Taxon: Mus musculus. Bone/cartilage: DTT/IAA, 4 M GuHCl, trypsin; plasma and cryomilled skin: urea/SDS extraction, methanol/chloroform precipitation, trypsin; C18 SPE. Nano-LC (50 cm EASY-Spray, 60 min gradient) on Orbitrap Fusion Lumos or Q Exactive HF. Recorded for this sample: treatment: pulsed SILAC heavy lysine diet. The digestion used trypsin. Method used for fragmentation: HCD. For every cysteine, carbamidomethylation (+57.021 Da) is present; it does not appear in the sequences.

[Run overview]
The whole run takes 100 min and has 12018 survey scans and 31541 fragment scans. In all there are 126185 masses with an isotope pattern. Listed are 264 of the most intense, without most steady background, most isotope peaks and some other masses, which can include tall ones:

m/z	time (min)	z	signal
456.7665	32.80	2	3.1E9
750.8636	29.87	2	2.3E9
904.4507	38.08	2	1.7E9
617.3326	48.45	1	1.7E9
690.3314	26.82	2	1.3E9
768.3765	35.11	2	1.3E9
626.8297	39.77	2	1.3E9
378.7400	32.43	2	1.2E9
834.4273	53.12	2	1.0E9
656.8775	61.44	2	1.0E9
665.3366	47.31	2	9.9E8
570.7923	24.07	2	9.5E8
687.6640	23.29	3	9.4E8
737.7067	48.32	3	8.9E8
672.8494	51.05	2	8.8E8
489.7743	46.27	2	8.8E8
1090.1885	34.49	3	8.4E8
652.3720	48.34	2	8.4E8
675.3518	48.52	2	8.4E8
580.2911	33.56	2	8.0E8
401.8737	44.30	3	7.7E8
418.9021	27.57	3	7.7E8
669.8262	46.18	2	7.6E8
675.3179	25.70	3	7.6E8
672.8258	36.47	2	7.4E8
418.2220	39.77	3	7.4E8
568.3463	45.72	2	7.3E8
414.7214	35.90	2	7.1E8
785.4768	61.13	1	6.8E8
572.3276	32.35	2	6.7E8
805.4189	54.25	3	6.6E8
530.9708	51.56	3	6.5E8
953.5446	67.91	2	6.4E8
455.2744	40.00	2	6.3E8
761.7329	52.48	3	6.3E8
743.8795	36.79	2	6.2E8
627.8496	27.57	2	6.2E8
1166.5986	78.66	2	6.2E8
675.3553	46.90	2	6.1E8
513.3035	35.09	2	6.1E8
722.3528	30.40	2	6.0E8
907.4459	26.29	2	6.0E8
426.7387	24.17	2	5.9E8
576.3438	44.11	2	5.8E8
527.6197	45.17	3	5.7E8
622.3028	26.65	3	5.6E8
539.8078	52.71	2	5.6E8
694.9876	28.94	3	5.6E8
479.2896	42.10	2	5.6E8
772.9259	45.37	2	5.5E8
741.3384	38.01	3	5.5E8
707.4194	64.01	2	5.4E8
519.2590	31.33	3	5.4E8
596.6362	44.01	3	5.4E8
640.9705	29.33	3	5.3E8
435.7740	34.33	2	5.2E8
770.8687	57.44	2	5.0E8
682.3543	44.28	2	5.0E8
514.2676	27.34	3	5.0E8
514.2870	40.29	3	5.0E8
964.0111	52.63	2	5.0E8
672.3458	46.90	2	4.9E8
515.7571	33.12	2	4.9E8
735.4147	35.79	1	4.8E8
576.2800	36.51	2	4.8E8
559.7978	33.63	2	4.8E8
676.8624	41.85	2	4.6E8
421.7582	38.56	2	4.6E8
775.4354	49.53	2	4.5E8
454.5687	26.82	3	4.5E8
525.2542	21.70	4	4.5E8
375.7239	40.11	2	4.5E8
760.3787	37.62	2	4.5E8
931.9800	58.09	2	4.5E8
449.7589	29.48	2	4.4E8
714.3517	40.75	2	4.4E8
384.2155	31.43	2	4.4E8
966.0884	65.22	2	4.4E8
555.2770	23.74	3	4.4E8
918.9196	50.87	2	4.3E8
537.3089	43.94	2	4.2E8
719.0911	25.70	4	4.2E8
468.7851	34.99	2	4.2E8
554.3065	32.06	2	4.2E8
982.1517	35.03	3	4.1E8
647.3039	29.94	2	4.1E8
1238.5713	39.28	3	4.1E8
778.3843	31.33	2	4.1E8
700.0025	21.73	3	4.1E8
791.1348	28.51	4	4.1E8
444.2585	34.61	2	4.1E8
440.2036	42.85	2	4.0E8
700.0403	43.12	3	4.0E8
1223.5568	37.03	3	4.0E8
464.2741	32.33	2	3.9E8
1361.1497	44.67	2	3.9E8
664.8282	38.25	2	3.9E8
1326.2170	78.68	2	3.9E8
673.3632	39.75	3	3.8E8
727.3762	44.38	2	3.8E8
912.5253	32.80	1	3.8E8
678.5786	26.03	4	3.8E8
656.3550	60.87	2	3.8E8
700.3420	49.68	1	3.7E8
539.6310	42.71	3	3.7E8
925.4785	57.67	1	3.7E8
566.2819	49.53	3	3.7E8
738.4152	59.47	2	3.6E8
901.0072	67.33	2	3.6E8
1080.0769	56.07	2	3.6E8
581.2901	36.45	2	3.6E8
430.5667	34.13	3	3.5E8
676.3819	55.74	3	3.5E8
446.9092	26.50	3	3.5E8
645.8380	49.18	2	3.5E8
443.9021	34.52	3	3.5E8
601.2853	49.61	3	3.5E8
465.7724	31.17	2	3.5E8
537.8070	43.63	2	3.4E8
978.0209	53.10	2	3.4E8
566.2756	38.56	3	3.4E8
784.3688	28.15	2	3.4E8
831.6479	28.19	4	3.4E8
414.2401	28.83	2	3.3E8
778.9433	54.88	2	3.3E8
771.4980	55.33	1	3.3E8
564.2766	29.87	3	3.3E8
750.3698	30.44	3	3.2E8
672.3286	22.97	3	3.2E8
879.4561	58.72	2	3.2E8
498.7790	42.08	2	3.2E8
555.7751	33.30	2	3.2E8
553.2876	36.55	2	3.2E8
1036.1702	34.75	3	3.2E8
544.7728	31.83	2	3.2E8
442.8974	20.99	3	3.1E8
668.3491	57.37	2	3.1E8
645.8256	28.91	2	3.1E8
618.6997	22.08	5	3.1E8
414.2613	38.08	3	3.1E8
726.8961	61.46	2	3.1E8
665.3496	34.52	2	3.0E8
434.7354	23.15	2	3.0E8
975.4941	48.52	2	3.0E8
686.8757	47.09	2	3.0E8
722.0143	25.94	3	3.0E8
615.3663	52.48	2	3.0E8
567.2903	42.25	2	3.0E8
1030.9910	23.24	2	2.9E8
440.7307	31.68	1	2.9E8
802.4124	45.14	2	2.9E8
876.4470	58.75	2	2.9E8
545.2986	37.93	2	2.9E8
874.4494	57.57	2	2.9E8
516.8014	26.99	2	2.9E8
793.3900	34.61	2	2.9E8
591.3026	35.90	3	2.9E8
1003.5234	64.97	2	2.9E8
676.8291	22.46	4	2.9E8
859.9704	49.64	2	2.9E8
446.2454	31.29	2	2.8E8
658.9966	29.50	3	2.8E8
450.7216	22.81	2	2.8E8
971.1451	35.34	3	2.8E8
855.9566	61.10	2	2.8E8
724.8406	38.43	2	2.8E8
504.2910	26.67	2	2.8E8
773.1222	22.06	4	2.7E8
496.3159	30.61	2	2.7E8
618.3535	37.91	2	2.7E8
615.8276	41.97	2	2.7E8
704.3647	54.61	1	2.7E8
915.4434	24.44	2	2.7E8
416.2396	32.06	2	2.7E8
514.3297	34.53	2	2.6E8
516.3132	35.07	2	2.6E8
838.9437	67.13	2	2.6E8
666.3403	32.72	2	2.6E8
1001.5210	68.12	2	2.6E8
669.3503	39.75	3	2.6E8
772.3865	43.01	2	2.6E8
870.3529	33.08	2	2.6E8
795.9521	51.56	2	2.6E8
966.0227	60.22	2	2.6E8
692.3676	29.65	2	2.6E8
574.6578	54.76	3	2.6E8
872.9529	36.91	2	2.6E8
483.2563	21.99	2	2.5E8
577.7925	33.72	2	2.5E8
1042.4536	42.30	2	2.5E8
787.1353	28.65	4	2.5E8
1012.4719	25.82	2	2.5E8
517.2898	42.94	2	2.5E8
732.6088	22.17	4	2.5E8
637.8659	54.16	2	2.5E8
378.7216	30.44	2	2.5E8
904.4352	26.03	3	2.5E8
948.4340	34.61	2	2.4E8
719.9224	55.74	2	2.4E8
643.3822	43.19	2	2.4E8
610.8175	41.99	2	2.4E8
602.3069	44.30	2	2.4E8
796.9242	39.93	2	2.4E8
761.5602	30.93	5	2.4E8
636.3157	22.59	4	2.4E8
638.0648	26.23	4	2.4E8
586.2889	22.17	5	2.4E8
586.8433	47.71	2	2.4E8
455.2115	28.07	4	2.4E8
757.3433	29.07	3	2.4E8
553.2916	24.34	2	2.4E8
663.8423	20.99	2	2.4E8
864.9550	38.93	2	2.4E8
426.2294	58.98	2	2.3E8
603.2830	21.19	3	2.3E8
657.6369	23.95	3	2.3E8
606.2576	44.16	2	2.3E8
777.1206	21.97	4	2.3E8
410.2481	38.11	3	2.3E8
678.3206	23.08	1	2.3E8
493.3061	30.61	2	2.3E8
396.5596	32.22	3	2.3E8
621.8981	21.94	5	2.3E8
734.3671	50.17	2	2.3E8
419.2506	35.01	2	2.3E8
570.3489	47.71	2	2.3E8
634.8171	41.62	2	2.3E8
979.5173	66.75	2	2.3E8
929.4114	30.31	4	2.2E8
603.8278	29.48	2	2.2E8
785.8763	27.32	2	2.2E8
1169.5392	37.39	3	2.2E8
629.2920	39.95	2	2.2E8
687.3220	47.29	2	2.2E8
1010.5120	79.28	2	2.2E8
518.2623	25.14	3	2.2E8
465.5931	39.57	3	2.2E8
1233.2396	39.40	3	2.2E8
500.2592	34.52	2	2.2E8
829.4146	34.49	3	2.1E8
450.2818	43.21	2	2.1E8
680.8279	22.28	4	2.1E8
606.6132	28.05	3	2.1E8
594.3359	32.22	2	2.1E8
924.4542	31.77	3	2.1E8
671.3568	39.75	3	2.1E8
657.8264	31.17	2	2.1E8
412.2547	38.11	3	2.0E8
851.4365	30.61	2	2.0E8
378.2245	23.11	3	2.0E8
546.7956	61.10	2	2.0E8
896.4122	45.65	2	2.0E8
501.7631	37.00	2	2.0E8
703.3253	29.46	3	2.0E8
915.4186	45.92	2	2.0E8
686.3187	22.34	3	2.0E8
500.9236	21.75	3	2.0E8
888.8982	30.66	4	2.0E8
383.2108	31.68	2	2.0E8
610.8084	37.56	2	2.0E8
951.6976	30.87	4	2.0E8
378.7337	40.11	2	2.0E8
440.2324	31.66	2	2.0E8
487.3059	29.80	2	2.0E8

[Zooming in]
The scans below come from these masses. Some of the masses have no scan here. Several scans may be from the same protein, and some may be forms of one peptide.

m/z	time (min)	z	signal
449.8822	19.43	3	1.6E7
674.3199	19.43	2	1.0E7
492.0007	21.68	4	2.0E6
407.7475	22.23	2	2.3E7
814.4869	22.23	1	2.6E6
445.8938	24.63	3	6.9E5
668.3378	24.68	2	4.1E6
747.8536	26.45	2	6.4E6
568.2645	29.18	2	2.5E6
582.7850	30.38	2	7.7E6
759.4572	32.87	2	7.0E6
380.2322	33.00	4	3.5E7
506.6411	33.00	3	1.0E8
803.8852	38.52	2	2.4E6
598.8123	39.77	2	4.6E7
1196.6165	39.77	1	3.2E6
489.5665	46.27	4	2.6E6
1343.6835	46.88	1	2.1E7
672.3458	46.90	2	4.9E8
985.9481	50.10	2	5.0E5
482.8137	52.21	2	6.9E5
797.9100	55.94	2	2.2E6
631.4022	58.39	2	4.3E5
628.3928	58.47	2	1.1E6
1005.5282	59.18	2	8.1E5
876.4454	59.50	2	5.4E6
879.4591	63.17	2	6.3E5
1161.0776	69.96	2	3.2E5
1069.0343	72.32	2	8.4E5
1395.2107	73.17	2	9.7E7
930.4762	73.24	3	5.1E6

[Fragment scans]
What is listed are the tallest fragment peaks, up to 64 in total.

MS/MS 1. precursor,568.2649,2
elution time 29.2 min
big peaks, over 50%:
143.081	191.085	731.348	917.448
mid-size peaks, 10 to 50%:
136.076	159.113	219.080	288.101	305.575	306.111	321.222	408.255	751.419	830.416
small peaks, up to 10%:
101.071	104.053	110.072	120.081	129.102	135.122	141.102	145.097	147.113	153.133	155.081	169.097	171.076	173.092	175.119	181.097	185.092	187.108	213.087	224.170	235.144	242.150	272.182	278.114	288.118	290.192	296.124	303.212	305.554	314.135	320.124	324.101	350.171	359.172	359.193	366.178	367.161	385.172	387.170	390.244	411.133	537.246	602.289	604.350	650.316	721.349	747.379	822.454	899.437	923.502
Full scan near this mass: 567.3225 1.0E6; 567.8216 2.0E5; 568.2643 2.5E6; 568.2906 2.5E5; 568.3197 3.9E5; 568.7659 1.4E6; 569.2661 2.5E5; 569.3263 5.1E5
Matched peaks: 153.133 [y1 +K[Label:13C(6)]], 224.170 [y2 +A], 321.222 [y3 +P], 408.255 [y4 +S], 731.348 [y6 +YC], 366.178 [y6++], 830.416 [y7 +V], 917.448 [y8 +S], 219.080 [b2 +SM], 306.111 [b3 +S], 135.122 [y1-H2O], 303.212 [y3-H2O], 390.244 [y4-H2O], 899.437 [y8-H2O], 288.101 [b3-H2O], 387.170 [b4-H2O], 191.085 [a2], 278.114 [a3], 141.102 [int. PA-CO], 159.113 [int. SV-CO], 169.097 [int. PA], 185.092 [int. SP], 187.108 [int. SV], 324.101 [int. YC], 350.171 [int. SVY], 411.133 [int. YCS], 104.053 [immonium M], 136.076 [immonium Y]
Interpretation: SMSVYCSPAK[Label:13C(6)] - near certain, 99%

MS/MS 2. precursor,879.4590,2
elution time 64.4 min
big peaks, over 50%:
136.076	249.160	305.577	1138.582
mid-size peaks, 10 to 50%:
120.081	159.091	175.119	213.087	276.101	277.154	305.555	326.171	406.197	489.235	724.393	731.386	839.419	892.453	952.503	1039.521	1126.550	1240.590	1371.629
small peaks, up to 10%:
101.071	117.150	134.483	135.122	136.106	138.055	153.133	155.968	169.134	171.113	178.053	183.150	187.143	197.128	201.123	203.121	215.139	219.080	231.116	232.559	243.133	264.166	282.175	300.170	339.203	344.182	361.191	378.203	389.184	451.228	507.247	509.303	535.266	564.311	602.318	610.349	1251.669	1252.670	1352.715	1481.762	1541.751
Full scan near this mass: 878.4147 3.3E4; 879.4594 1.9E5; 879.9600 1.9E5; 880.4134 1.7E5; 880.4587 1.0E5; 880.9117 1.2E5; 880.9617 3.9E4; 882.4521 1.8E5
Matched peaks: 153.133 [y1 +K[Label:13C(6)]], 282.175 [y2 +E], 509.303 [y4 +NL], 610.349 [y5 +T], 724.393 [y6 +N], 839.419 [y7 +D], 952.503 [y8 +L], 1138.582 [y9 +W], 1251.669 [y10 +L], 1352.715 [y11 +T], 1481.762 [y12 +E], 277.154 [b2 +YL], 406.197 [b3 +E], 507.247 [b4 +T], 135.122 [y1-H2O], 136.106 [y1-NH3], 264.166 [y2-H2O], 489.235 [b4-H2O], 602.318 [b5-H2O], 249.160 [a2], 378.203 [a3], 187.143 [int. TL-CO], 197.128 [int. TL-H2O], 215.139 [int. TL], 243.133 [int. LE], 300.170 [int. LW], 326.171 [int. LET-H2O], 344.182 [int. LET], 136.076 [immonium Y], 159.091 [immonium W], 1252.670 [y10 iso1]
Interpretation: YLETLWLDNTNLEK[Label:13C(6)] - near certain, 99%

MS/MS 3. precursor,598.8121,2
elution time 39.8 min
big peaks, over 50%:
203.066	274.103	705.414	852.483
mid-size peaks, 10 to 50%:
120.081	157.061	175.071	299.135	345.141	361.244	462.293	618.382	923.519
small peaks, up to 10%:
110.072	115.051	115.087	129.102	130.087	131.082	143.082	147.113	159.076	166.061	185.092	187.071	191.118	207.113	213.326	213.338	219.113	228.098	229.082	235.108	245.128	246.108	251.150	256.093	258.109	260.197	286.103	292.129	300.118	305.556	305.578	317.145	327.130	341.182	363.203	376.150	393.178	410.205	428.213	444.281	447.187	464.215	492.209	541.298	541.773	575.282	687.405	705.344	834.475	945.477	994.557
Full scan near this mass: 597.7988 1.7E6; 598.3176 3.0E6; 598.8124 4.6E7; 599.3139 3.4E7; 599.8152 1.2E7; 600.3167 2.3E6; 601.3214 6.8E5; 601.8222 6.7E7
Matched peaks: 147.113 [y1 +K], 260.197 [y2 +L], 361.244 [y3 +T], 462.293 [y4 +T], 618.382 [y6 +GV], 705.414 [y7 +S], 852.483 [y8 +F], 923.519 [y9 +A], 994.557 [y10 +A], 203.066 [b2 +SD], 274.103 [b3 +A], 345.141 [b4 +A], 492.209 [b5 +F], 129.102 [y1-H2O], 130.087 [y1-NH3], 444.281 [y4-H2O], 687.405 [y7-H2O], 834.475 [y8-H2O], 256.093 [b3-H2O], 327.130 [b4-H2O], 175.071 [a2], 246.108 [a3], 317.145 [a4], 464.215 [a5], 115.087 [int. AA-CO], 143.082 [int. AA], 159.076 [int. DA-CO], 187.071 [int. DA], 191.118 [int. AF-CO], 207.113 [int. FS-CO], 219.113 [int. AF], 235.108 [int. FS], 258.109 [int. DAA], 292.129 [int. FSG], 120.081 [immonium F]
Interpretation: SDAAFSGVTTLK - near certain, 99%

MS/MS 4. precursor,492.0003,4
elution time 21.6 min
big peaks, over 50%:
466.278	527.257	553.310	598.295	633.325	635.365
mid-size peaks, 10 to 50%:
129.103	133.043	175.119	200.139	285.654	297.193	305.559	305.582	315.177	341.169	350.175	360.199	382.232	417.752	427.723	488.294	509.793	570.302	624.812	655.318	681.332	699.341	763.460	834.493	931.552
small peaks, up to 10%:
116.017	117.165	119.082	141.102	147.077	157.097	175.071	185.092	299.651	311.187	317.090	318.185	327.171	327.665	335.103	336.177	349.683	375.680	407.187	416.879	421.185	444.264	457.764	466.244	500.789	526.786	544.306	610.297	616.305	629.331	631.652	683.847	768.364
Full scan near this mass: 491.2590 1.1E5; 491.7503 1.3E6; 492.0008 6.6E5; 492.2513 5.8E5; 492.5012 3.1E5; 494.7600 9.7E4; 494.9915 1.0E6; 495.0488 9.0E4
Matched peaks: 175.119 [y1 +R], 360.199 [y3 +GQ], 488.294 [y4 +K], 635.365 [y5 +F], 318.185 [y5++], 763.460 [y6 +K], 382.232 [y6++], 834.493 [y7 +A], 417.752 [y7++], 931.552 [y8 +P], 466.278 [y8++], 311.187 [y8+++], 509.793 [y9++ +S], 553.310 [y10++ +S], 633.325 [y11++ +C], 683.847 [y12++ +T], 631.652 [y17+++], 315.177 [b3 +ASR], 527.257 [b5 +PD], 598.295 [b6 +A], 299.651 [b6++], 699.341 [b7 +T], 350.175 [b7++], 457.764 [y8-NH3++], 500.789 [y9-H2O++], 544.306 [y10-H2O++], 624.812 [y11-NH3++], 768.364 [y14-NH3++], 681.332 [b7-H2O], 341.169 [b7-H2O++], 421.185 [b8-H2O++], 570.302 [a6], 147.077 [int. SS-CO], 157.097 [int. SP-CO], 175.071 [int. SS], 185.092 [int. SP], 200.139 [int. AK], 297.193 [int. PAK], 317.090 [int. CSS-H2O], 335.103 [int. CSS], 444.264 [int. PAKF], 133.043 [immonium C(cam)]
Interpretation: ASRPDATCSSPAKFKGQR via the M+1 peak - near certain, 99%

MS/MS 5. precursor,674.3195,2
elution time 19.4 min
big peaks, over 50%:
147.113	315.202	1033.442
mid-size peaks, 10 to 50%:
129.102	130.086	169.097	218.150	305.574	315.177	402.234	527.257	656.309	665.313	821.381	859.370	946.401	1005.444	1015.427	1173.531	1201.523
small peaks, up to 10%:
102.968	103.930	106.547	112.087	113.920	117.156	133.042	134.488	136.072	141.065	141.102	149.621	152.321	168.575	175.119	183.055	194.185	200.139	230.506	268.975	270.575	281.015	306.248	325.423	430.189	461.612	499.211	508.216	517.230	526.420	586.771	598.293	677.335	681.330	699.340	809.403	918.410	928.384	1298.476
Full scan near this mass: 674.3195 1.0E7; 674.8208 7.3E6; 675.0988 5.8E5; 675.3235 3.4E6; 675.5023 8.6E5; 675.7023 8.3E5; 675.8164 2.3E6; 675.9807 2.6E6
Matched peaks: 147.113 [y1 +K], 218.150 [y2 +A], 315.202 [y3 +P], 402.234 [y4 +S], 821.381 [y8], 315.177 [b3 +ASR], 527.257 [b5 +PD], 598.293 [b6 +A], 699.340 [b7 +T], 859.370 [b8 +C], 430.189 [b8++], 946.401 [b9 +S], 1033.442 [b10 +S], 1201.523 [b12 +PA], 129.102 [y1-H2O], 130.086 [y1-NH3], 200.139 [y2-H2O], 586.771 [y11-NH3++], 141.065 [b2-H2O], 681.330 [b7-H2O], 928.384 [b9-H2O], 1015.427 [b10-H2O], 508.216 [b10-H2O++], 918.410 [a9], 1005.444 [a10], 1173.531 [a12], 665.313 [precursor-H2O++], 141.102 [int. PA-CO], 169.097 [int. PA], 112.087 [immonium R-NH3], 133.042 [immonium C(cam)]
Interpretation: ASRPDATCSSPAK - near certain, 99%

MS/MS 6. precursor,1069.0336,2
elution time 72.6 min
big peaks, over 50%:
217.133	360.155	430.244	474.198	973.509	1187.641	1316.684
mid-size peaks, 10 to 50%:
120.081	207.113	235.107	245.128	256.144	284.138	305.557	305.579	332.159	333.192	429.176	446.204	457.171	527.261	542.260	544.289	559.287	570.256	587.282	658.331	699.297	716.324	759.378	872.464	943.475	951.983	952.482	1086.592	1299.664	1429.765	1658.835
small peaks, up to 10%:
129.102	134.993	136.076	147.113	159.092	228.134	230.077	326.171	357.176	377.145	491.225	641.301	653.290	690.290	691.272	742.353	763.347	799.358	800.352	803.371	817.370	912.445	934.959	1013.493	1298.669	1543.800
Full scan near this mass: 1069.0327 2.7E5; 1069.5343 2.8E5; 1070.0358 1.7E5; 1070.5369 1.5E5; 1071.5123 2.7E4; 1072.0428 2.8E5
Matched peaks: 147.113 [y1 +K], 333.192 [y2 +W], 430.244 [y3 +P], 544.289 [y4 +N], 658.331 [y5 +N], 759.378 [y6 +T], 872.464 [y7 +L], 973.509 [y8 +T], 1086.592 [y9 +L], 1187.641 [y10 +T], 1316.684 [y11 +E], 1429.765 [y12 +L], 1543.800 [y13 +N], 1658.835 [y14 +D], 951.983 [y16++ +PF], 235.107 [b2 +SF], 332.159 [b3 +P], 129.102 [y1-H2O], 527.261 [y4-NH3], 641.301 [y5-NH3], 742.353 [y6-NH3], 1298.669 [y11-H2O], 1299.664 [y11-NH3], 943.475 [y16-NH3++], 690.290 [b6-H2O], 691.272 [b6-NH3], 803.371 [b7-H2O], 207.113 [a2], 217.133 [int. FP-CO], 228.134 [int. NL], 230.077 [int. DN], 245.128 [int. FP], 256.144 [int. PW-CO], 284.138 [int. PW], 357.176 [int. NLE], 360.155 [int. PFD], 377.145 [int. FDN], 474.198 [int. PFDN], 587.282 [int. PFDNL], 716.324 [int. PFDNLE], 120.081 [immonium F], 159.092 [immonium W], 952.482 [y16++ iso1]
Interpretation: SFPFDNLETLTLTNNPWK - near certain, 99%

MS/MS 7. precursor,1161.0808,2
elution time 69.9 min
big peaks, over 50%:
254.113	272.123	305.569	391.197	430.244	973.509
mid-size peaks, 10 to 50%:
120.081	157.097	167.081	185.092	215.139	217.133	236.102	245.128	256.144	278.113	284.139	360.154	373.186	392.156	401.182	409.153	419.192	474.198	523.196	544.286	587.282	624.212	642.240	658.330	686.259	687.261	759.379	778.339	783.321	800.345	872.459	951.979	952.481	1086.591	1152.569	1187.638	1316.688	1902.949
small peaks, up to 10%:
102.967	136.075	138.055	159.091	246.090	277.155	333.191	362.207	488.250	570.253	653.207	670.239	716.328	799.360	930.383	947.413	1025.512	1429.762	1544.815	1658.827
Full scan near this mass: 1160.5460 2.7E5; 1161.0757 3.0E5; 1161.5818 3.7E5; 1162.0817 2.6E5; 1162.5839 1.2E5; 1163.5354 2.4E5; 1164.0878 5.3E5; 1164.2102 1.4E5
Compared with scan 6, this peptide measures about 184.09 Da heavier. The peaks in common include that scan's y7, y8, y9, y10, y11, y12, y14 and y16++. Shifted by that mass: scan 6's b2 to 419.192 (b4 here).
Matched peaks: 333.191 [y2 +WK], 430.244 [y3 +P], 544.286 [y4 +N], 658.330 [y5 +N], 759.379 [y6 +T], 872.459 [y7 +L], 973.509 [y8 +T], 1086.591 [y9 +L], 1187.638 [y10 +T], 1316.688 [y11 +E], 1429.762 [y12 +L], 1658.827 [y14 +DN], 1902.949 [y16 +PF], 951.979 [y16++], 1025.512 [y17++ +F], 185.092 [b2 +PS], 272.123 [b3 +S], 419.192 [b4 +F], 778.339 [b7 +PFD], 167.081 [b2-H2O], 254.113 [b3-H2O], 401.182 [b4-H2O], 157.097 [a2], 391.197 [a4], 1152.569 [precursor-NH3++], 215.139 [int. TL], 217.133 [int. FP-CO], 245.128 [int. FP], 256.144 [int. PW-CO], 284.139 [int. PW], 360.154 [int. PFD], 474.198 [int. PFDN], 587.282 [int. PFDNL], 716.328 [int. PFDNLE], 120.081 [immonium F], 159.091 [immonium W], 952.481 [y16++ iso1]
Interpretation: PSSFPFDNLETLTLTNNPWK - near certain, 99%

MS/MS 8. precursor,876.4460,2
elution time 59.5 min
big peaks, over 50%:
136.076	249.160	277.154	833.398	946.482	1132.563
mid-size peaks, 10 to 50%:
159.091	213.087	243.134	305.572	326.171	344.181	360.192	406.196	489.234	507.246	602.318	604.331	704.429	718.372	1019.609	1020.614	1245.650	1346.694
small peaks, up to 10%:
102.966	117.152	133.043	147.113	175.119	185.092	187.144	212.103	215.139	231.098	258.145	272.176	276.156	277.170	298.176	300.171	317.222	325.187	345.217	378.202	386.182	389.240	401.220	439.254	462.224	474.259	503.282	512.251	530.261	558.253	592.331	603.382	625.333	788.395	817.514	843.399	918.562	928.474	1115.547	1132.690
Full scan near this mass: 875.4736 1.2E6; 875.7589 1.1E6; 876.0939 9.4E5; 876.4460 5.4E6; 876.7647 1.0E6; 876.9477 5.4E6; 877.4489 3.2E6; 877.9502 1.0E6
Relative to scan 2, this peptide measures about 6.03 Da lighter. Recurring here: that scan's b2, b3 and b4. Shifted by that mass: that scan's y2 to 276.156, y4 to 503.282, y5 to 604.331, y6 to 718.372, y7 to 833.398.
Matched peaks: 147.113 [y1 +K], 276.156 [y2 +E], 389.240 [y3 +L], 503.282 [y4 +N], 604.331 [y5 +T], 718.372 [y6 +N], 833.398 [y7 +D], 946.482 [y8 +L], 1132.563 [y9 +W], 1245.650 [y10 +L], 1346.694 [y11 +T], 277.154 [b2 +YL], 406.196 [b3 +E], 507.246 [b4 +T], 258.145 [y2-H2O], 928.474 [y8-H2O], 489.234 [b4-H2O], 602.318 [b5-H2O], 788.395 [b6-H2O], 249.160 [a2], 378.202 [a3], 187.144 [int. TL-CO], 213.087 [int. ET-H2O], 215.139 [int. TL], 231.098 [int. ET], 243.134 [int. LE], 272.176 [int. LW-CO], 300.171 [int. LW], 326.171 [int. LET-H2O], 344.181 [int. LET], 401.220 [int. TLW], 530.261 [int. ETLW], 136.076 [immonium Y], 159.091 [immonium W]
Interpretation: YLETLWLDNTNLEK - near certain, 99%

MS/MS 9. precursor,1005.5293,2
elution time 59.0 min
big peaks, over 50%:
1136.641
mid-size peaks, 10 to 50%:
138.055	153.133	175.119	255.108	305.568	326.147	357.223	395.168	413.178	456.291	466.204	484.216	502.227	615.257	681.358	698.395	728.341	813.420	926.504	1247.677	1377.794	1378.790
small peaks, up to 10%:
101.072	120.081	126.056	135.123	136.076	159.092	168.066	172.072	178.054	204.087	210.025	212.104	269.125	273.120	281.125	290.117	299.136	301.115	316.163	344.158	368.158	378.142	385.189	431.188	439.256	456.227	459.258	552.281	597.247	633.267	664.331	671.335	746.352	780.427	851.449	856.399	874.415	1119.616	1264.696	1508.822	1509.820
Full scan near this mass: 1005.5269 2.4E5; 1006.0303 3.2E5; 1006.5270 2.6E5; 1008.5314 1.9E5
Matched peaks: 153.133 [y1 +K[Label:13C(6)]], 357.223 [y3 +GF], 456.291 [y4 +V], 698.395 [y6 +NQ], 813.420 [y7 +D], 926.504 [y8 +L], 1136.641 [y10 +PL], 1264.696 [y11 +Q], 1377.794 [y12 +L], 1508.822 [y13 +M], 273.120 [b4], 344.158 [b5 +A], 431.188 [b6 +S], 502.227 [b7 +A], 633.267 [b8 +M], 746.352 [b9 +L], 874.415 [b10 +Q], 135.123 [y1-H2O], 1119.616 [y10-NH3], 1247.677 [y11-NH3], 255.108 [b4-H2O], 326.147 [b5-H2O], 413.178 [b6-H2O], 484.216 [b7-H2O], 615.257 [b8-H2O], 728.341 [b9-H2O], 856.399 [b10-H2O], 101.072 [a2], 316.163 [a5], 290.117 [int. SAM], 439.256 [int. PLLD], 681.358 [int. PLLDNQ], 120.081 [immonium F], 1378.790 [y12 iso1], 1509.820 [y13 iso1]
Interpretation: AGGSASAMLQPLLDNQVGFK[Label:13C(6)] - near certain, 99%

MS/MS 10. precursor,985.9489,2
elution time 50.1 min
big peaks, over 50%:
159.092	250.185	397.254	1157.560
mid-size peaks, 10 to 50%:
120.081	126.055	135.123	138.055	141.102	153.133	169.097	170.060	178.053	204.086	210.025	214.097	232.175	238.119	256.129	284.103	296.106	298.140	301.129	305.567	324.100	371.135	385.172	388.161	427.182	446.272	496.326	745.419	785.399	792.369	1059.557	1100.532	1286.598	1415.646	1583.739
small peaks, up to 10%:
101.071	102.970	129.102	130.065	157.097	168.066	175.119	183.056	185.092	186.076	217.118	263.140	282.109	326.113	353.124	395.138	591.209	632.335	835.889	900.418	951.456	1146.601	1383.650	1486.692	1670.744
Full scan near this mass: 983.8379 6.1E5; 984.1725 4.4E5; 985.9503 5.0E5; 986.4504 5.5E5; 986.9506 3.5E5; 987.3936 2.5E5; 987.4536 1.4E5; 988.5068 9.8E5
Matched peaks: 153.133 [y1 +K[Label:13C(6)]], 250.185 [y2 +P], 397.254 [y3 +F], 496.326 [y4 +V], 785.399 [y6 +CE], 900.418 [y7 +D], 1100.532 [y9 +LS], 1157.560 [y10 +G], 1286.598 [y11 +E], 1415.646 [y12 +E], 1486.692 [y13 +A], 1583.739 [y14 +P], 792.369 [y14++], 1670.744 [y15 +S], 835.889 [y15++], 301.129 [b2 +WN], 388.161 [b3 +S], 135.123 [y1-H2O], 232.175 [y2-H2O], 284.103 [b2-NH3], 371.135 [b3-NH3], 141.102 [int. PA-CO], 157.097 [int. SP-CO], 169.097 [int. PA], 185.092 [int. SP], 238.119 [int. SPA-H2O], 256.129 [int. SPA], 298.140 [int. PAE], 385.172 [int. SPAE], 427.182 [int. PAEE], 120.081 [immonium F], 159.092 [immonium W]
Interpretation: WNSPAEEGLSDCEVFPK[Label:13C(6)] - near certain, 99%

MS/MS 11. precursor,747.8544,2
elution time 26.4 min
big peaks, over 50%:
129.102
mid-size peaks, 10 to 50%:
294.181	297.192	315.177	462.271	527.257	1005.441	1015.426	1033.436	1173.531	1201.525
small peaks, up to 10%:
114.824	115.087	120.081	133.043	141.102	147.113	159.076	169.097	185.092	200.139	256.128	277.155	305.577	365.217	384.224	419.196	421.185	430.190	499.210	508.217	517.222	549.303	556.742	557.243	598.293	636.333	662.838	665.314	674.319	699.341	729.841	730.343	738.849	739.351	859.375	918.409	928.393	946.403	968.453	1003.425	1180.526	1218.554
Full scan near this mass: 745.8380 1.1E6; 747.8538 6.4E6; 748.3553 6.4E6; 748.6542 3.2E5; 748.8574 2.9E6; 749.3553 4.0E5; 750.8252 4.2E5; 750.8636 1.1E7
Compared with scan 5, this peptide measures about 147.07 Da heavier. Recurring here: that scan's b5, b6, b7, b8, b8++, b9, b10 and b12. Moved by the same mass: scan 5's y1 to 294.181 (y2 here), y2 to 365.217 (y3 here), y3 to 462.271 (y4 here), y4 to 549.303 (y5 here), y8 to 968.453 (y9 here).
Matched peaks: 294.181 [y2 +KF], 365.217 [y3 +A], 462.271 [y4 +P], 549.303 [y5 +S], 636.333 [y6 +S], 968.453 [y9 +ATC], 1180.526 [y11 +PD], 159.076 [b2 +AS], 315.177 [b3 +R], 527.257 [b5 +PD], 598.293 [b6 +A], 699.341 [b7 +T], 859.375 [b8 +C], 430.190 [b8++], 946.403 [b9 +S], 1033.436 [b10 +S], 517.222 [b10++], 1201.525 [b12 +PA], 665.314 [b13++ +K], 277.155 [y2-NH3], 421.185 [b8-H2O++], 928.393 [b9-H2O], 1015.426 [b10-H2O], 508.217 [b10-H2O++], 556.742 [b11-H2O++], 918.409 [a9], 1005.441 [a10], 1173.531 [a12], 738.849 [precursor-H2O++], 141.102 [int. PA-CO], 169.097 [int. PA], 185.092 [int. SP], 200.139 [int. AK], 256.128 [int. SPA], 297.192 [int. PAK], 384.224 [int. SPAK], 120.081 [immonium F], 133.043 [immonium C(cam)], 739.351 [precursor-H2O++ iso1]
Interpretation: ASRPDATCSSPAKF - near certain, 99%

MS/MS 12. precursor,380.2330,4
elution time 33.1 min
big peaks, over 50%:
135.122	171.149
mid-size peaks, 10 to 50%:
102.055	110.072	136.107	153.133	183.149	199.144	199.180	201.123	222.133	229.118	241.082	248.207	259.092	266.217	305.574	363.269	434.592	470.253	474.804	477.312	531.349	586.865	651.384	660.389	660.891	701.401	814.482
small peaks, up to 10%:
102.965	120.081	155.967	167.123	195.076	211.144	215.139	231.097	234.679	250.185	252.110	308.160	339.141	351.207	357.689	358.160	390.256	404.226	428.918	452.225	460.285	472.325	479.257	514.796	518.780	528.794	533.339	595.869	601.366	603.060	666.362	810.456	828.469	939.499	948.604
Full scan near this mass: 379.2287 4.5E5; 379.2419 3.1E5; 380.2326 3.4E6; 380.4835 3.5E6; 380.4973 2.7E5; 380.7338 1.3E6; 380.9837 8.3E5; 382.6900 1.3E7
Matched peaks: 153.133 [y1 +K[Label:13C(6)]], 266.217 [y2 +L], 363.269 [y3 +P], 477.312 [y4 +N], 701.401 [y6 +SH], 351.207 [y6++], 814.482 [y7 +L], 948.604 [y8 +K[Label:13C(6)]], 474.804 [y8++], 531.349 [y9++ +L], 595.869 [y10++ +E], 660.389 [y11++ +E], 199.144 [b2 +VV], 135.122 [y1-H2O], 136.107 [y1-NH3], 248.207 [y2-H2O], 460.285 [y4-NH3], 586.865 [y10-H2O++], 651.384 [y11-H2O++], 171.149 [a2], 183.149 [int. PL-CO], 201.123 [int. LS], 211.144 [int. PL], 229.118 [int. VE], 231.097 [int. EE-CO], 241.082 [int. EE-H2O], 252.110 [int. HN], 259.092 [int. EE], 339.141 [int. SHN], 358.160 [int. VEE], 452.225 [int. LSHN], 102.055 [immonium E], 110.072 [immonium H], 660.891 [y11++ iso1]
Interpretation: VVEELK[Label:13C(6)]LSHNPLK[Label:13C(6)] - near certain, 99%

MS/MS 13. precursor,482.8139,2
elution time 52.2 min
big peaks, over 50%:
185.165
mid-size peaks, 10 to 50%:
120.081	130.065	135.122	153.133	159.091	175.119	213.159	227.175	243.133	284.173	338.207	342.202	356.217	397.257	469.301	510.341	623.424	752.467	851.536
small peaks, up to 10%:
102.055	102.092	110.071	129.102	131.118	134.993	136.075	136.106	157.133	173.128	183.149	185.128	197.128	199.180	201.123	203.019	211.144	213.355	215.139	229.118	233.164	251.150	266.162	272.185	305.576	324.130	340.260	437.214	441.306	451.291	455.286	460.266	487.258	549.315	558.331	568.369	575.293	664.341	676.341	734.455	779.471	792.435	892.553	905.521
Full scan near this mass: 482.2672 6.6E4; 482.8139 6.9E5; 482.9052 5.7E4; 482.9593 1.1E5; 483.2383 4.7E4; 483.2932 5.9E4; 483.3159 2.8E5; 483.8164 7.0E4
Matched peaks: 153.133 [y1 +K[Label:13C(6)]], 284.173 [y2 +M], 397.257 [y3 +L], 510.341 [y4 +L], 623.424 [y5 +I], 752.467 [y6 +E], 851.536 [y7 +V], 213.159 [b2 +IV], 342.202 [b3 +E], 455.286 [b4 +I], 568.369 [b5 +L], 135.122 [y1-H2O], 136.106 [y1-NH3], 266.162 [y2-H2O], 734.455 [y6-H2O], 185.165 [a2], 199.180 [int. IL-CO], 201.123 [int. VE-CO], 215.139 [int. EI-CO], 227.175 [int. IL], 229.118 [int. VE], 243.133 [int. EI], 338.207 [int. EIL-H2O], 340.260 [int. ILL], 356.217 [int. EIL], 469.301 [int. EILL], 102.055 [immonium E]
Interpretation: IVEILLMK[Label:13C(6)] - near certain, 99%

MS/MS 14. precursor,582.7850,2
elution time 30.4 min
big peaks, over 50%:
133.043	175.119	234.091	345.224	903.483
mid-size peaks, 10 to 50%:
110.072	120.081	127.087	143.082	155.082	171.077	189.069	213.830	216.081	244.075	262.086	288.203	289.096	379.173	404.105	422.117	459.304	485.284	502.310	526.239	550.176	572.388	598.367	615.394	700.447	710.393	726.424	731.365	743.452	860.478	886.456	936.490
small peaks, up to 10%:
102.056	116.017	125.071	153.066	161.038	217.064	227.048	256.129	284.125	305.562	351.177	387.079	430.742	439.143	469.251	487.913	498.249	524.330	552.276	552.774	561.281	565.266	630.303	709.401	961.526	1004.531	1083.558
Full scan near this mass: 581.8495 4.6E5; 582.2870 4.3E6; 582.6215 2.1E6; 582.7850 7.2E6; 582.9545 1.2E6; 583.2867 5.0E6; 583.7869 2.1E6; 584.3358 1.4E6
Matched peaks: 175.119 [y1 +R], 288.203 [y2 +L], 345.224 [y3 +G], 502.310 [y4 +R[Deamidated]], 615.394 [y5 +L], 743.452 [y6 +Q], 903.483 [y7 +C], 1004.531 [y8 +T], 262.086 [b2 +CT], 422.117 [b3 +C], 550.176 [b4 +Q], 485.284 [y4-NH3], 598.367 [y5-NH3], 726.424 [y6-NH3], 886.456 [y7-NH3], 244.075 [b2-H2O], 404.105 [b3-H2O], 133.043 [a1], 234.091 [a2], 289.096 [int. CQ]
Interpretation: CTCQLR[Deamidated]GLR - very likely, 90%

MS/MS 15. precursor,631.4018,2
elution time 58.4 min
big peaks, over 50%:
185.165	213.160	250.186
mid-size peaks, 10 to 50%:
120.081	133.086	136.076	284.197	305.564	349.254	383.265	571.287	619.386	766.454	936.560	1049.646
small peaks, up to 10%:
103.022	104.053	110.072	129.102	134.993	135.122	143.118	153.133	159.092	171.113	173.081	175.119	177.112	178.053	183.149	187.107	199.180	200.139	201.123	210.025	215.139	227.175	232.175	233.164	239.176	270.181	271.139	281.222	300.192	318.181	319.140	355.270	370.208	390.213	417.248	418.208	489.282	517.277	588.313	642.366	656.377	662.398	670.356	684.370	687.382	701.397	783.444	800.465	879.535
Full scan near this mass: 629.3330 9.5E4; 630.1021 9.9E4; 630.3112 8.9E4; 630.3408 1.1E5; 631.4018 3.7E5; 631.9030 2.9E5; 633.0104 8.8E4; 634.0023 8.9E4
Matched peaks: 153.133 [y1 +K[Label:13C(6)]], 250.186 [y2 +P], 349.254 [y3 +V], 619.386 [y6 +GNV], 766.454 [y7 +F], 879.535 [y8 +L], 936.560 [y9 +G], 1049.646 [y10 +I], 213.160 [b2 +IV], 383.265 [b4 +IG], 135.122 [y1-H2O], 232.175 [y2-H2O], 185.165 [a2], 355.270 [a4], 143.118 [int. IG-CO], 171.113 [int. IG], 270.181 [int. VIG], 271.139 [int. GNV], 284.197 [int. IGL], 318.181 [int. GLF], 319.140 [int. FGN], 370.208 [int. GNVV], 418.208 [int. FGNV], 120.081 [immonium F]
Interpretation: IVIGLFGNVVPK[Label:13C(6)] - near certain, 99%

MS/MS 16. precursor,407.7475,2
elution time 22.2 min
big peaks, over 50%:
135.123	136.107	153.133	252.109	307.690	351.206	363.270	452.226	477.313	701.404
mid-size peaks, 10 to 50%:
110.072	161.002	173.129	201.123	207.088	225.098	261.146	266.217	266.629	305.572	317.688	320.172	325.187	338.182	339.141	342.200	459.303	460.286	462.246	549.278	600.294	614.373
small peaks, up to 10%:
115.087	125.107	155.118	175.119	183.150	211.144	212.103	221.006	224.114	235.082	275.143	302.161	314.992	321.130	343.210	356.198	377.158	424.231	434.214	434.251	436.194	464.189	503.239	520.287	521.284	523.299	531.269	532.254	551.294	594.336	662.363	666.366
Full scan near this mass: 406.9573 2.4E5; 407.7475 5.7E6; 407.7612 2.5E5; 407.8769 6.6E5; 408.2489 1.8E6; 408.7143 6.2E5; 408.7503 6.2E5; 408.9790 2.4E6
Against scan 12, the neutral mass is about 703.42 Da lighter. The peaks in common include scan 12's y1, y2, y3, y4, y6 and y6++.
Matched peaks: 153.133 [y1 +K[Label:13C(6)]], 266.217 [y2 +L], 363.270 [y3 +P], 477.313 [y4 +N], 614.373 [y5 +H], 307.690 [y5++], 701.404 [y6 +S], 351.206 [y6++], 201.123 [b2 +LS], 338.182 [b3 +H], 452.226 [b4 +N], 549.278 [b5 +P], 275.143 [b5++], 662.363 [b6 +L], 135.123 [y1-H2O], 136.107 [y1-NH3], 459.303 [y4-H2O], 460.286 [y4-NH3], 342.200 [y6-H2O++], 320.172 [b3-H2O], 434.214 [b4-H2O], 531.269 [b5-H2O], 532.254 [b5-NH3], 266.629 [b5-NH3++], 173.129 [a2], 424.231 [a4], 521.284 [a5], 183.150 [int. PL-CO], 207.088 [int. SH-H2O], 211.144 [int. PL], 212.103 [int. NP], 224.114 [int. HN-CO], 225.098 [int. SH], 252.109 [int. HN], 321.130 [int. SHN-H2O], 325.187 [int. NPL], 339.141 [int. SHN], 436.194 [int. SHNP], 462.246 [int. HNPL], 110.072 [immonium H]
Interpretation: LSHNPLK[Label:13C(6)] - near certain, 99%

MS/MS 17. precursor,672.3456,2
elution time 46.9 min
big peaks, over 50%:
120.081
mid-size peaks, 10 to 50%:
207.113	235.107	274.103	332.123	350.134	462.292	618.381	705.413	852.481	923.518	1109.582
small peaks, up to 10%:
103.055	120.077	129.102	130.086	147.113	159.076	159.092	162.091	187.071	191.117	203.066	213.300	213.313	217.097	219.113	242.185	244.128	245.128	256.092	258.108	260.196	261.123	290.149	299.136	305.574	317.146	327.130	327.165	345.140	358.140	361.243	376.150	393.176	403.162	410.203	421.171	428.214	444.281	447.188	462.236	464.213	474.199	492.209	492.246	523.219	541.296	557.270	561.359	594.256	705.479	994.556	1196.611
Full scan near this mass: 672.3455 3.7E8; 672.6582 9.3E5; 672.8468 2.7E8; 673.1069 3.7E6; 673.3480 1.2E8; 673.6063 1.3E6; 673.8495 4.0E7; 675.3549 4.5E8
Relative to scan 3, this peptide measures about 147.07 Da heavier. The peaks in common include scan 3's y2, y3, y4, y6, y7, y8, y9 and y10. Shifted by that mass: scan 3's b2 to 350.134 (b3 here), b3 to 421.171 (b4 here), b4 to 492.209 (b5 here).
Matched peaks: 147.113 [y1 +K], 260.196 [y2 +L], 361.243 [y3 +T], 462.292 [y4 +T], 561.359 [y5 +V], 618.381 [y6 +G], 705.413 [y7 +S], 852.481 [y8 +F], 923.518 [y9 +A], 994.556 [y10 +A], 1109.582 [y11 +D], 1196.611 [y12 +S], 235.107 [b2 +FS], 350.134 [b3 +D], 421.171 [b4 +A], 492.209 [b5 +A], 129.102 [y1-H2O], 130.086 [y1-NH3], 242.185 [y2-H2O], 444.281 [y4-H2O], 217.097 [b2-H2O], 332.123 [b3-H2O], 403.162 [b4-H2O], 474.199 [b5-H2O], 207.113 [a2], 393.176 [a4], 464.213 [a5], 159.076 [int. DA-CO], 187.071 [int. DA], 191.117 [int. AF-CO], 203.066 [int. SD], 219.113 [int. AF], 244.128 [int. SGV], 256.092 [int. SDA-H2O], 258.108 [int. DAA], 274.103 [int. SDA], 290.149 [int. AAF], 345.140 [int. SDAA], 120.081 [immonium F]
Interpretation: FSDAAFSGVTTLK - near certain, 99%

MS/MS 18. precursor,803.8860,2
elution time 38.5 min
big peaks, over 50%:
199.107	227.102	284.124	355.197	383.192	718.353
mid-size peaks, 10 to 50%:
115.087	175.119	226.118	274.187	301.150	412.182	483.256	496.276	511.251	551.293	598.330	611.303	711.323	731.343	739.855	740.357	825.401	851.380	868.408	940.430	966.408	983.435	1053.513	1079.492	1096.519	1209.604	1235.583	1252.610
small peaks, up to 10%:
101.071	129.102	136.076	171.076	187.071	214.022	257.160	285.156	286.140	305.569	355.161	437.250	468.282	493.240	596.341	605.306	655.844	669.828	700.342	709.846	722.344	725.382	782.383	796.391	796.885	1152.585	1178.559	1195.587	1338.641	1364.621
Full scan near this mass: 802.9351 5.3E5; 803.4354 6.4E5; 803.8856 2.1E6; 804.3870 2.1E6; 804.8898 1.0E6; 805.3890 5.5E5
Matched peaks: 175.119 [y1 +R], 274.187 [y2 +V], 437.250 [y3 +Y], 551.293 [y4 +N], 711.323 [y5 +C], 868.408 [y6 +R[Deamidated]], 983.435 [y7 +D], 1096.519 [y8 +I], 1195.587 [y9 +V], 1252.610 [y10 +G], 739.855 [y12++ +PE], 226.118 [b3 +GAP], 355.161 [b4 +E], 412.182 [b5 +G], 511.251 [b6 +V], 257.160 [y2-NH3], 851.380 [y6-NH3], 966.408 [y7-NH3], 1079.492 [y8-NH3], 1178.559 [y9-NH3], 1235.583 [y10-NH3], 1364.621 [y11-NH3], 731.343 [y12-NH3++], 493.240 [b6-H2O], 101.071 [a2], 483.256 [a6], 284.124 [int. PEG], 286.140 [int. EGV], 383.192 [int. PEGV], 496.276 [int. PEGVI], 611.303 [int. PEGVID], 136.076 [immonium Y], 740.357 [y12++ iso1]
Interpretation: GAPEGVIDR[Deamidated]CNYVR - near certain, 99%

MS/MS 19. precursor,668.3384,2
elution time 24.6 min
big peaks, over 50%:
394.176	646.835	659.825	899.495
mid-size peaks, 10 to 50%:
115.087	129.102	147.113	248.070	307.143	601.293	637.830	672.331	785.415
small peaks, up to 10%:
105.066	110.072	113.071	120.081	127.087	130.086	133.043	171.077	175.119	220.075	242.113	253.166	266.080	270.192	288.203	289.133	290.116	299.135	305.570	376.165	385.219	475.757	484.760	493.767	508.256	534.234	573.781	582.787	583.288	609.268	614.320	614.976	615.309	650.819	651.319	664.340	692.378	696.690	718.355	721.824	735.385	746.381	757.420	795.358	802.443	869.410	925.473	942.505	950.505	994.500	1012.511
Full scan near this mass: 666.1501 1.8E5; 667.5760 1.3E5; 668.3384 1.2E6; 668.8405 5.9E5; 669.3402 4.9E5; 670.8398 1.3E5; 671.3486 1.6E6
Matched peaks: 147.113 [y1 +K], 307.143 [y2 +C], 394.176 [y3 +S], 664.340 [y5 +LR[Deamidated]], 735.385 [y6 +A], 270.192 [b2 +IR], 385.219 [b3 +D], 601.293 [b5 +TD], 672.331 [b6 +A], 785.415 [b7 +L], 942.505 [b8 +R[Deamidated]], 129.102 [y1-H2O], 130.086 [y1-NH3], 289.133 [y2-H2O], 290.116 [y2-NH3], 376.165 [y3-H2O], 534.234 [y4-NH3], 718.355 [y6-NH3], 253.166 [b2-NH3], 583.288 [b5-H2O], 925.473 [b8-NH3], 1012.511 [b9-NH3], 757.420 [a7], 659.825 [precursor-NH3++], 220.075 [int. SC-CO], 248.070 [int. SC], 133.043 [immonium C(cam)]
Interpretation: IRDTDALR[Deamidated]SCK - very likely, 90%

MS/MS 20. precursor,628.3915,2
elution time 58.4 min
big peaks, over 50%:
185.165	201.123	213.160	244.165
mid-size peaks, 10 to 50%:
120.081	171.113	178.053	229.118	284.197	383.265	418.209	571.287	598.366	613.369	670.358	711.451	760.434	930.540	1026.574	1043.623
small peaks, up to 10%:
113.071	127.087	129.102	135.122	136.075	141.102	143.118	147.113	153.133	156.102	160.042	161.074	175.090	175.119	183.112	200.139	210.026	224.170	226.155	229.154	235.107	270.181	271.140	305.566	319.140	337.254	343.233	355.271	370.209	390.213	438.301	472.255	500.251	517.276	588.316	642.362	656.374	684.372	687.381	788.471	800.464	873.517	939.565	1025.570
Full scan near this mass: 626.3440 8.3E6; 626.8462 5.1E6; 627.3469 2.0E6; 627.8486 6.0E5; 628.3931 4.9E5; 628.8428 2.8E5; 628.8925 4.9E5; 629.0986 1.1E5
Relative to scan 15, this peptide measures about 6.02 Da lighter. Recurring here: scan 15's b2 and b4. Moved by the same mass: that scan's y1 to 147.113, y2 to 244.165, y3 to 343.233, y6 to 613.369, y7 to 760.434.
Matched peaks: 147.113 [y1 +K], 244.165 [y2 +P], 343.233 [y3 +V], 613.369 [y6 +GNV], 760.434 [y7 +F], 873.517 [y8 +L], 930.540 [y9 +G], 1043.623 [y10 +I], 213.160 [b2 +IV], 383.265 [b4 +IG], 129.102 [y1-H2O], 226.155 [y2-H2O], 185.165 [a2], 355.271 [a4], 143.118 [int. IG-CO], 171.113 [int. IG], 270.181 [int. VIG], 271.140 [int. GNV], 284.197 [int. IGL], 319.140 [int. FGN], 370.209 [int. GNVV], 418.209 [int. FGNV], 120.081 [immonium F]
Interpretation: IVIGLFGNVVPK - near certain, 99%

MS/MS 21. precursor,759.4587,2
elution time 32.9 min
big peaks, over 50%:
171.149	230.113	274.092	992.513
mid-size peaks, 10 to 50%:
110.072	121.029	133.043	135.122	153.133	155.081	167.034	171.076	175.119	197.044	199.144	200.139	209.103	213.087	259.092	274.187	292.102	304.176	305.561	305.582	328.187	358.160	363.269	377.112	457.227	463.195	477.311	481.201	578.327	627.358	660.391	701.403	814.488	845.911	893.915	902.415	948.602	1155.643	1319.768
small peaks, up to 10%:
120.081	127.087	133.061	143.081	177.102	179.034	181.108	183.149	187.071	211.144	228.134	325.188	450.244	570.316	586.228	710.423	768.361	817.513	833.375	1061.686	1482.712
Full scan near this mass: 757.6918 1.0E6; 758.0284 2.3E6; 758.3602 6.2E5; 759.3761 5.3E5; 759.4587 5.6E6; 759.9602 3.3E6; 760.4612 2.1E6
Same neutral mass as scan 12, in a different charge state and at about the same time. Recurring here: scan 12's b2, y1, y3, y4, y6, y7, y8 and y11++.
Matched peaks: 153.133 [y1 +K[Label:13C(6)]], 363.269 [y3 +PL], 477.311 [y4 +N], 701.403 [y6 +SH], 814.488 [y7 +L], 948.602 [y8 +K[Label:13C(6)]], 1061.686 [y9 +L], 1319.768 [y11 +EE], 660.391 [y11++], 199.144 [b2 +VV], 328.187 [b3 +E], 457.227 [b4 +E], 570.316 [b5 +L], 817.513 [b7 +K[Label:13C(6)]L], 1155.643 [b10 +SHN], 578.327 [b10++], 135.122 [y1-H2O], 171.149 [a2], 325.188 [int. NPL], 358.160 [int. VEE], 110.072 [immonium H]
Interpretation: VVEELK[Label:13C(6)]LSHNPLK[Label:13C(6)] - near certain, 99%

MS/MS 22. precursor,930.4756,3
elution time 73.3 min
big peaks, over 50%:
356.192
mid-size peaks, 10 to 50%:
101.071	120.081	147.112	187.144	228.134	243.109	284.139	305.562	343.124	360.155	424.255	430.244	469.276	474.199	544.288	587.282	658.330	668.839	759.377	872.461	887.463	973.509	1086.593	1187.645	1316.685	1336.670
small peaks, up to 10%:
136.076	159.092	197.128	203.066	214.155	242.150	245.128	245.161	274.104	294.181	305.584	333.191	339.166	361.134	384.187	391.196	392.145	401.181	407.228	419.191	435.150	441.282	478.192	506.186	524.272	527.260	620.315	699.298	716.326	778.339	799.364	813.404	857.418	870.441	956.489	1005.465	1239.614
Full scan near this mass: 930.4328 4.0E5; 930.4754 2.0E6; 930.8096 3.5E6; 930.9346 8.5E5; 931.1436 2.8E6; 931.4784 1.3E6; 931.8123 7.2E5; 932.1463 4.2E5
Relative to scan 7, the neutral mass is about 468.26 Da heavier. The peaks in common include that scan's y4, y5, y6, y7, y8, y9, y10 and y11. Moved by the same mass: that scan's b4 to 887.463 (b8 here).
Matched peaks: 147.112 [y1 +K], 333.191 [y2 +W], 430.244 [y3 +P], 544.288 [y4 +N], 658.330 [y5 +N], 759.377 [y6 +T], 872.461 [y7 +L], 973.509 [y8 +T], 1086.593 [y9 +L], 1187.645 [y10 +T], 1316.685 [y11 +E], 228.134 [b2 +LN], 356.192 [b3 +Q], 469.276 [b4 +L], 887.463 [b8], 527.260 [y4-NH3], 956.489 [y8-NH3], 339.166 [b3-NH3], 870.441 [b8-NH3], 441.282 [a4], 214.155 [int. QL-CO], 242.150 [int. QL], 243.109 [int. NQ], 245.128 [int. FP], 284.139 [int. PW], 360.155 [int. PFD], 419.191 [int. PSSF], 474.199 [int. PFDN], 587.282 [int. PFDNL], 716.326 [int. PFDNLE], 101.071 [immonium Q], 120.081 [immonium F], 159.092 [immonium W]
Interpretation: LNQLPSSFPFDNLETLTLTNNPWK - near certain, 99%
Probable second peptide in the scan: SDASYPPITDWFWFK, 2+, precursor 930.44. Ions: 203.066 [b2], 274.104 [b3], 294.181 [y2], 361.134 [b4], 813.404 [y5], 1239.614 [y9], 1336.670 [y10]

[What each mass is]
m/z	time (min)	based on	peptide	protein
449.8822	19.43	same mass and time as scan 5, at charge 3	ASRPDATCSSPAK	Chad
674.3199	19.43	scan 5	ASRPDATCSSPAK	Chad
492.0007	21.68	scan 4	ASRPDATCSSPAKFKGQR via the M+1 peak	Chad
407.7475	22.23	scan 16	LSHNPLK[Label:13C(6)]	Chad
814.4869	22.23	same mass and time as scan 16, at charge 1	LSHNPLK[Label:13C(6)]	Chad
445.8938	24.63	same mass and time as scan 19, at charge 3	IRDTDALR[Deamidated]SCK	Chad
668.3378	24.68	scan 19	IRDTDALR[Deamidated]SCK	Chad
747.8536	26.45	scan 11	ASRPDATCSSPAKF	Chad
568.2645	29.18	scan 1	SMSVYCSPAK[Label:13C(6)]	Atp2a1
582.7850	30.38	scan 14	CTCQLR[Deamidated]GLR	Chad
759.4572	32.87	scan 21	VVEELK[Label:13C(6)]LSHNPLK[Label:13C(6)]	Chad
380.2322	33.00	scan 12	VVEELK[Label:13C(6)]LSHNPLK[Label:13C(6)]	Chad
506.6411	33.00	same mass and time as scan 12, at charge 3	VVEELK[Label:13C(6)]LSHNPLK[Label:13C(6)]	Chad
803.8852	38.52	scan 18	GAPEGVIDR[Deamidated]CNYVR	Atp2a1
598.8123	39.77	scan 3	SDAAFSGVTTLK	Chad
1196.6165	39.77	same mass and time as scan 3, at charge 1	SDAAFSGVTTLK	Chad
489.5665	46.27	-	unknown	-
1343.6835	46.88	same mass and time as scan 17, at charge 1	FSDAAFSGVTTLK	Chad
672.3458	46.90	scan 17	FSDAAFSGVTTLK	Chad
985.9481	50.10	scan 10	WNSPAEEGLSDCEVFPK[Label:13C(6)]	Hspa4
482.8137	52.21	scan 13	IVEILLMK[Label:13C(6)]	Rbmxl1
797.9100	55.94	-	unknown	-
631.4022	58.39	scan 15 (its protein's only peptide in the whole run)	IVIGLFGNVVPK[Label:13C(6)]	Ppic (rests on one peptide)
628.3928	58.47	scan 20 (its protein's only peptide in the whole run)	IVIGLFGNVVPK	Ppic (rests on one peptide)
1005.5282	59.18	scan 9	AGGSASAMLQPLLDNQVGFK[Label:13C(6)]	Psmb1
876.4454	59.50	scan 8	YLETLWLDNTNLEK	Chad
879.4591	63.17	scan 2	YLETLWLDNTNLEK[Label:13C(6)]	Chad
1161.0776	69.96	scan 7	PSSFPFDNLETLTLTNNPWK	Chad
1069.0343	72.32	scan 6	SFPFDNLETLTLTNNPWK	Chad
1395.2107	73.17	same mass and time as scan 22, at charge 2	LNQLPSSFPFDNLETLTLTNNPWK	Chad
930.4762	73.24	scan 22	LNQLPSSFPFDNLETLTLTNNPWK	Chad

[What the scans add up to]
- Scans 1 and 18: 2 peptides of Sarcoplasmic/endoplasmic reticulum calcium ATPase 1 (Atp2a1, Q8R429). These scans cover residues 493-502 and 516-529 of its 994 residues.
- Scans 2, 3, 4, 5, 6, 7, 8, 11, 12, 14, 16, 17, 19, 21 and 22: 13 peptides of Chondroadherin (Chad, O55226). These scans cover residues 219-231, 244-270, 279-311 and 318-346 of its 358 residues.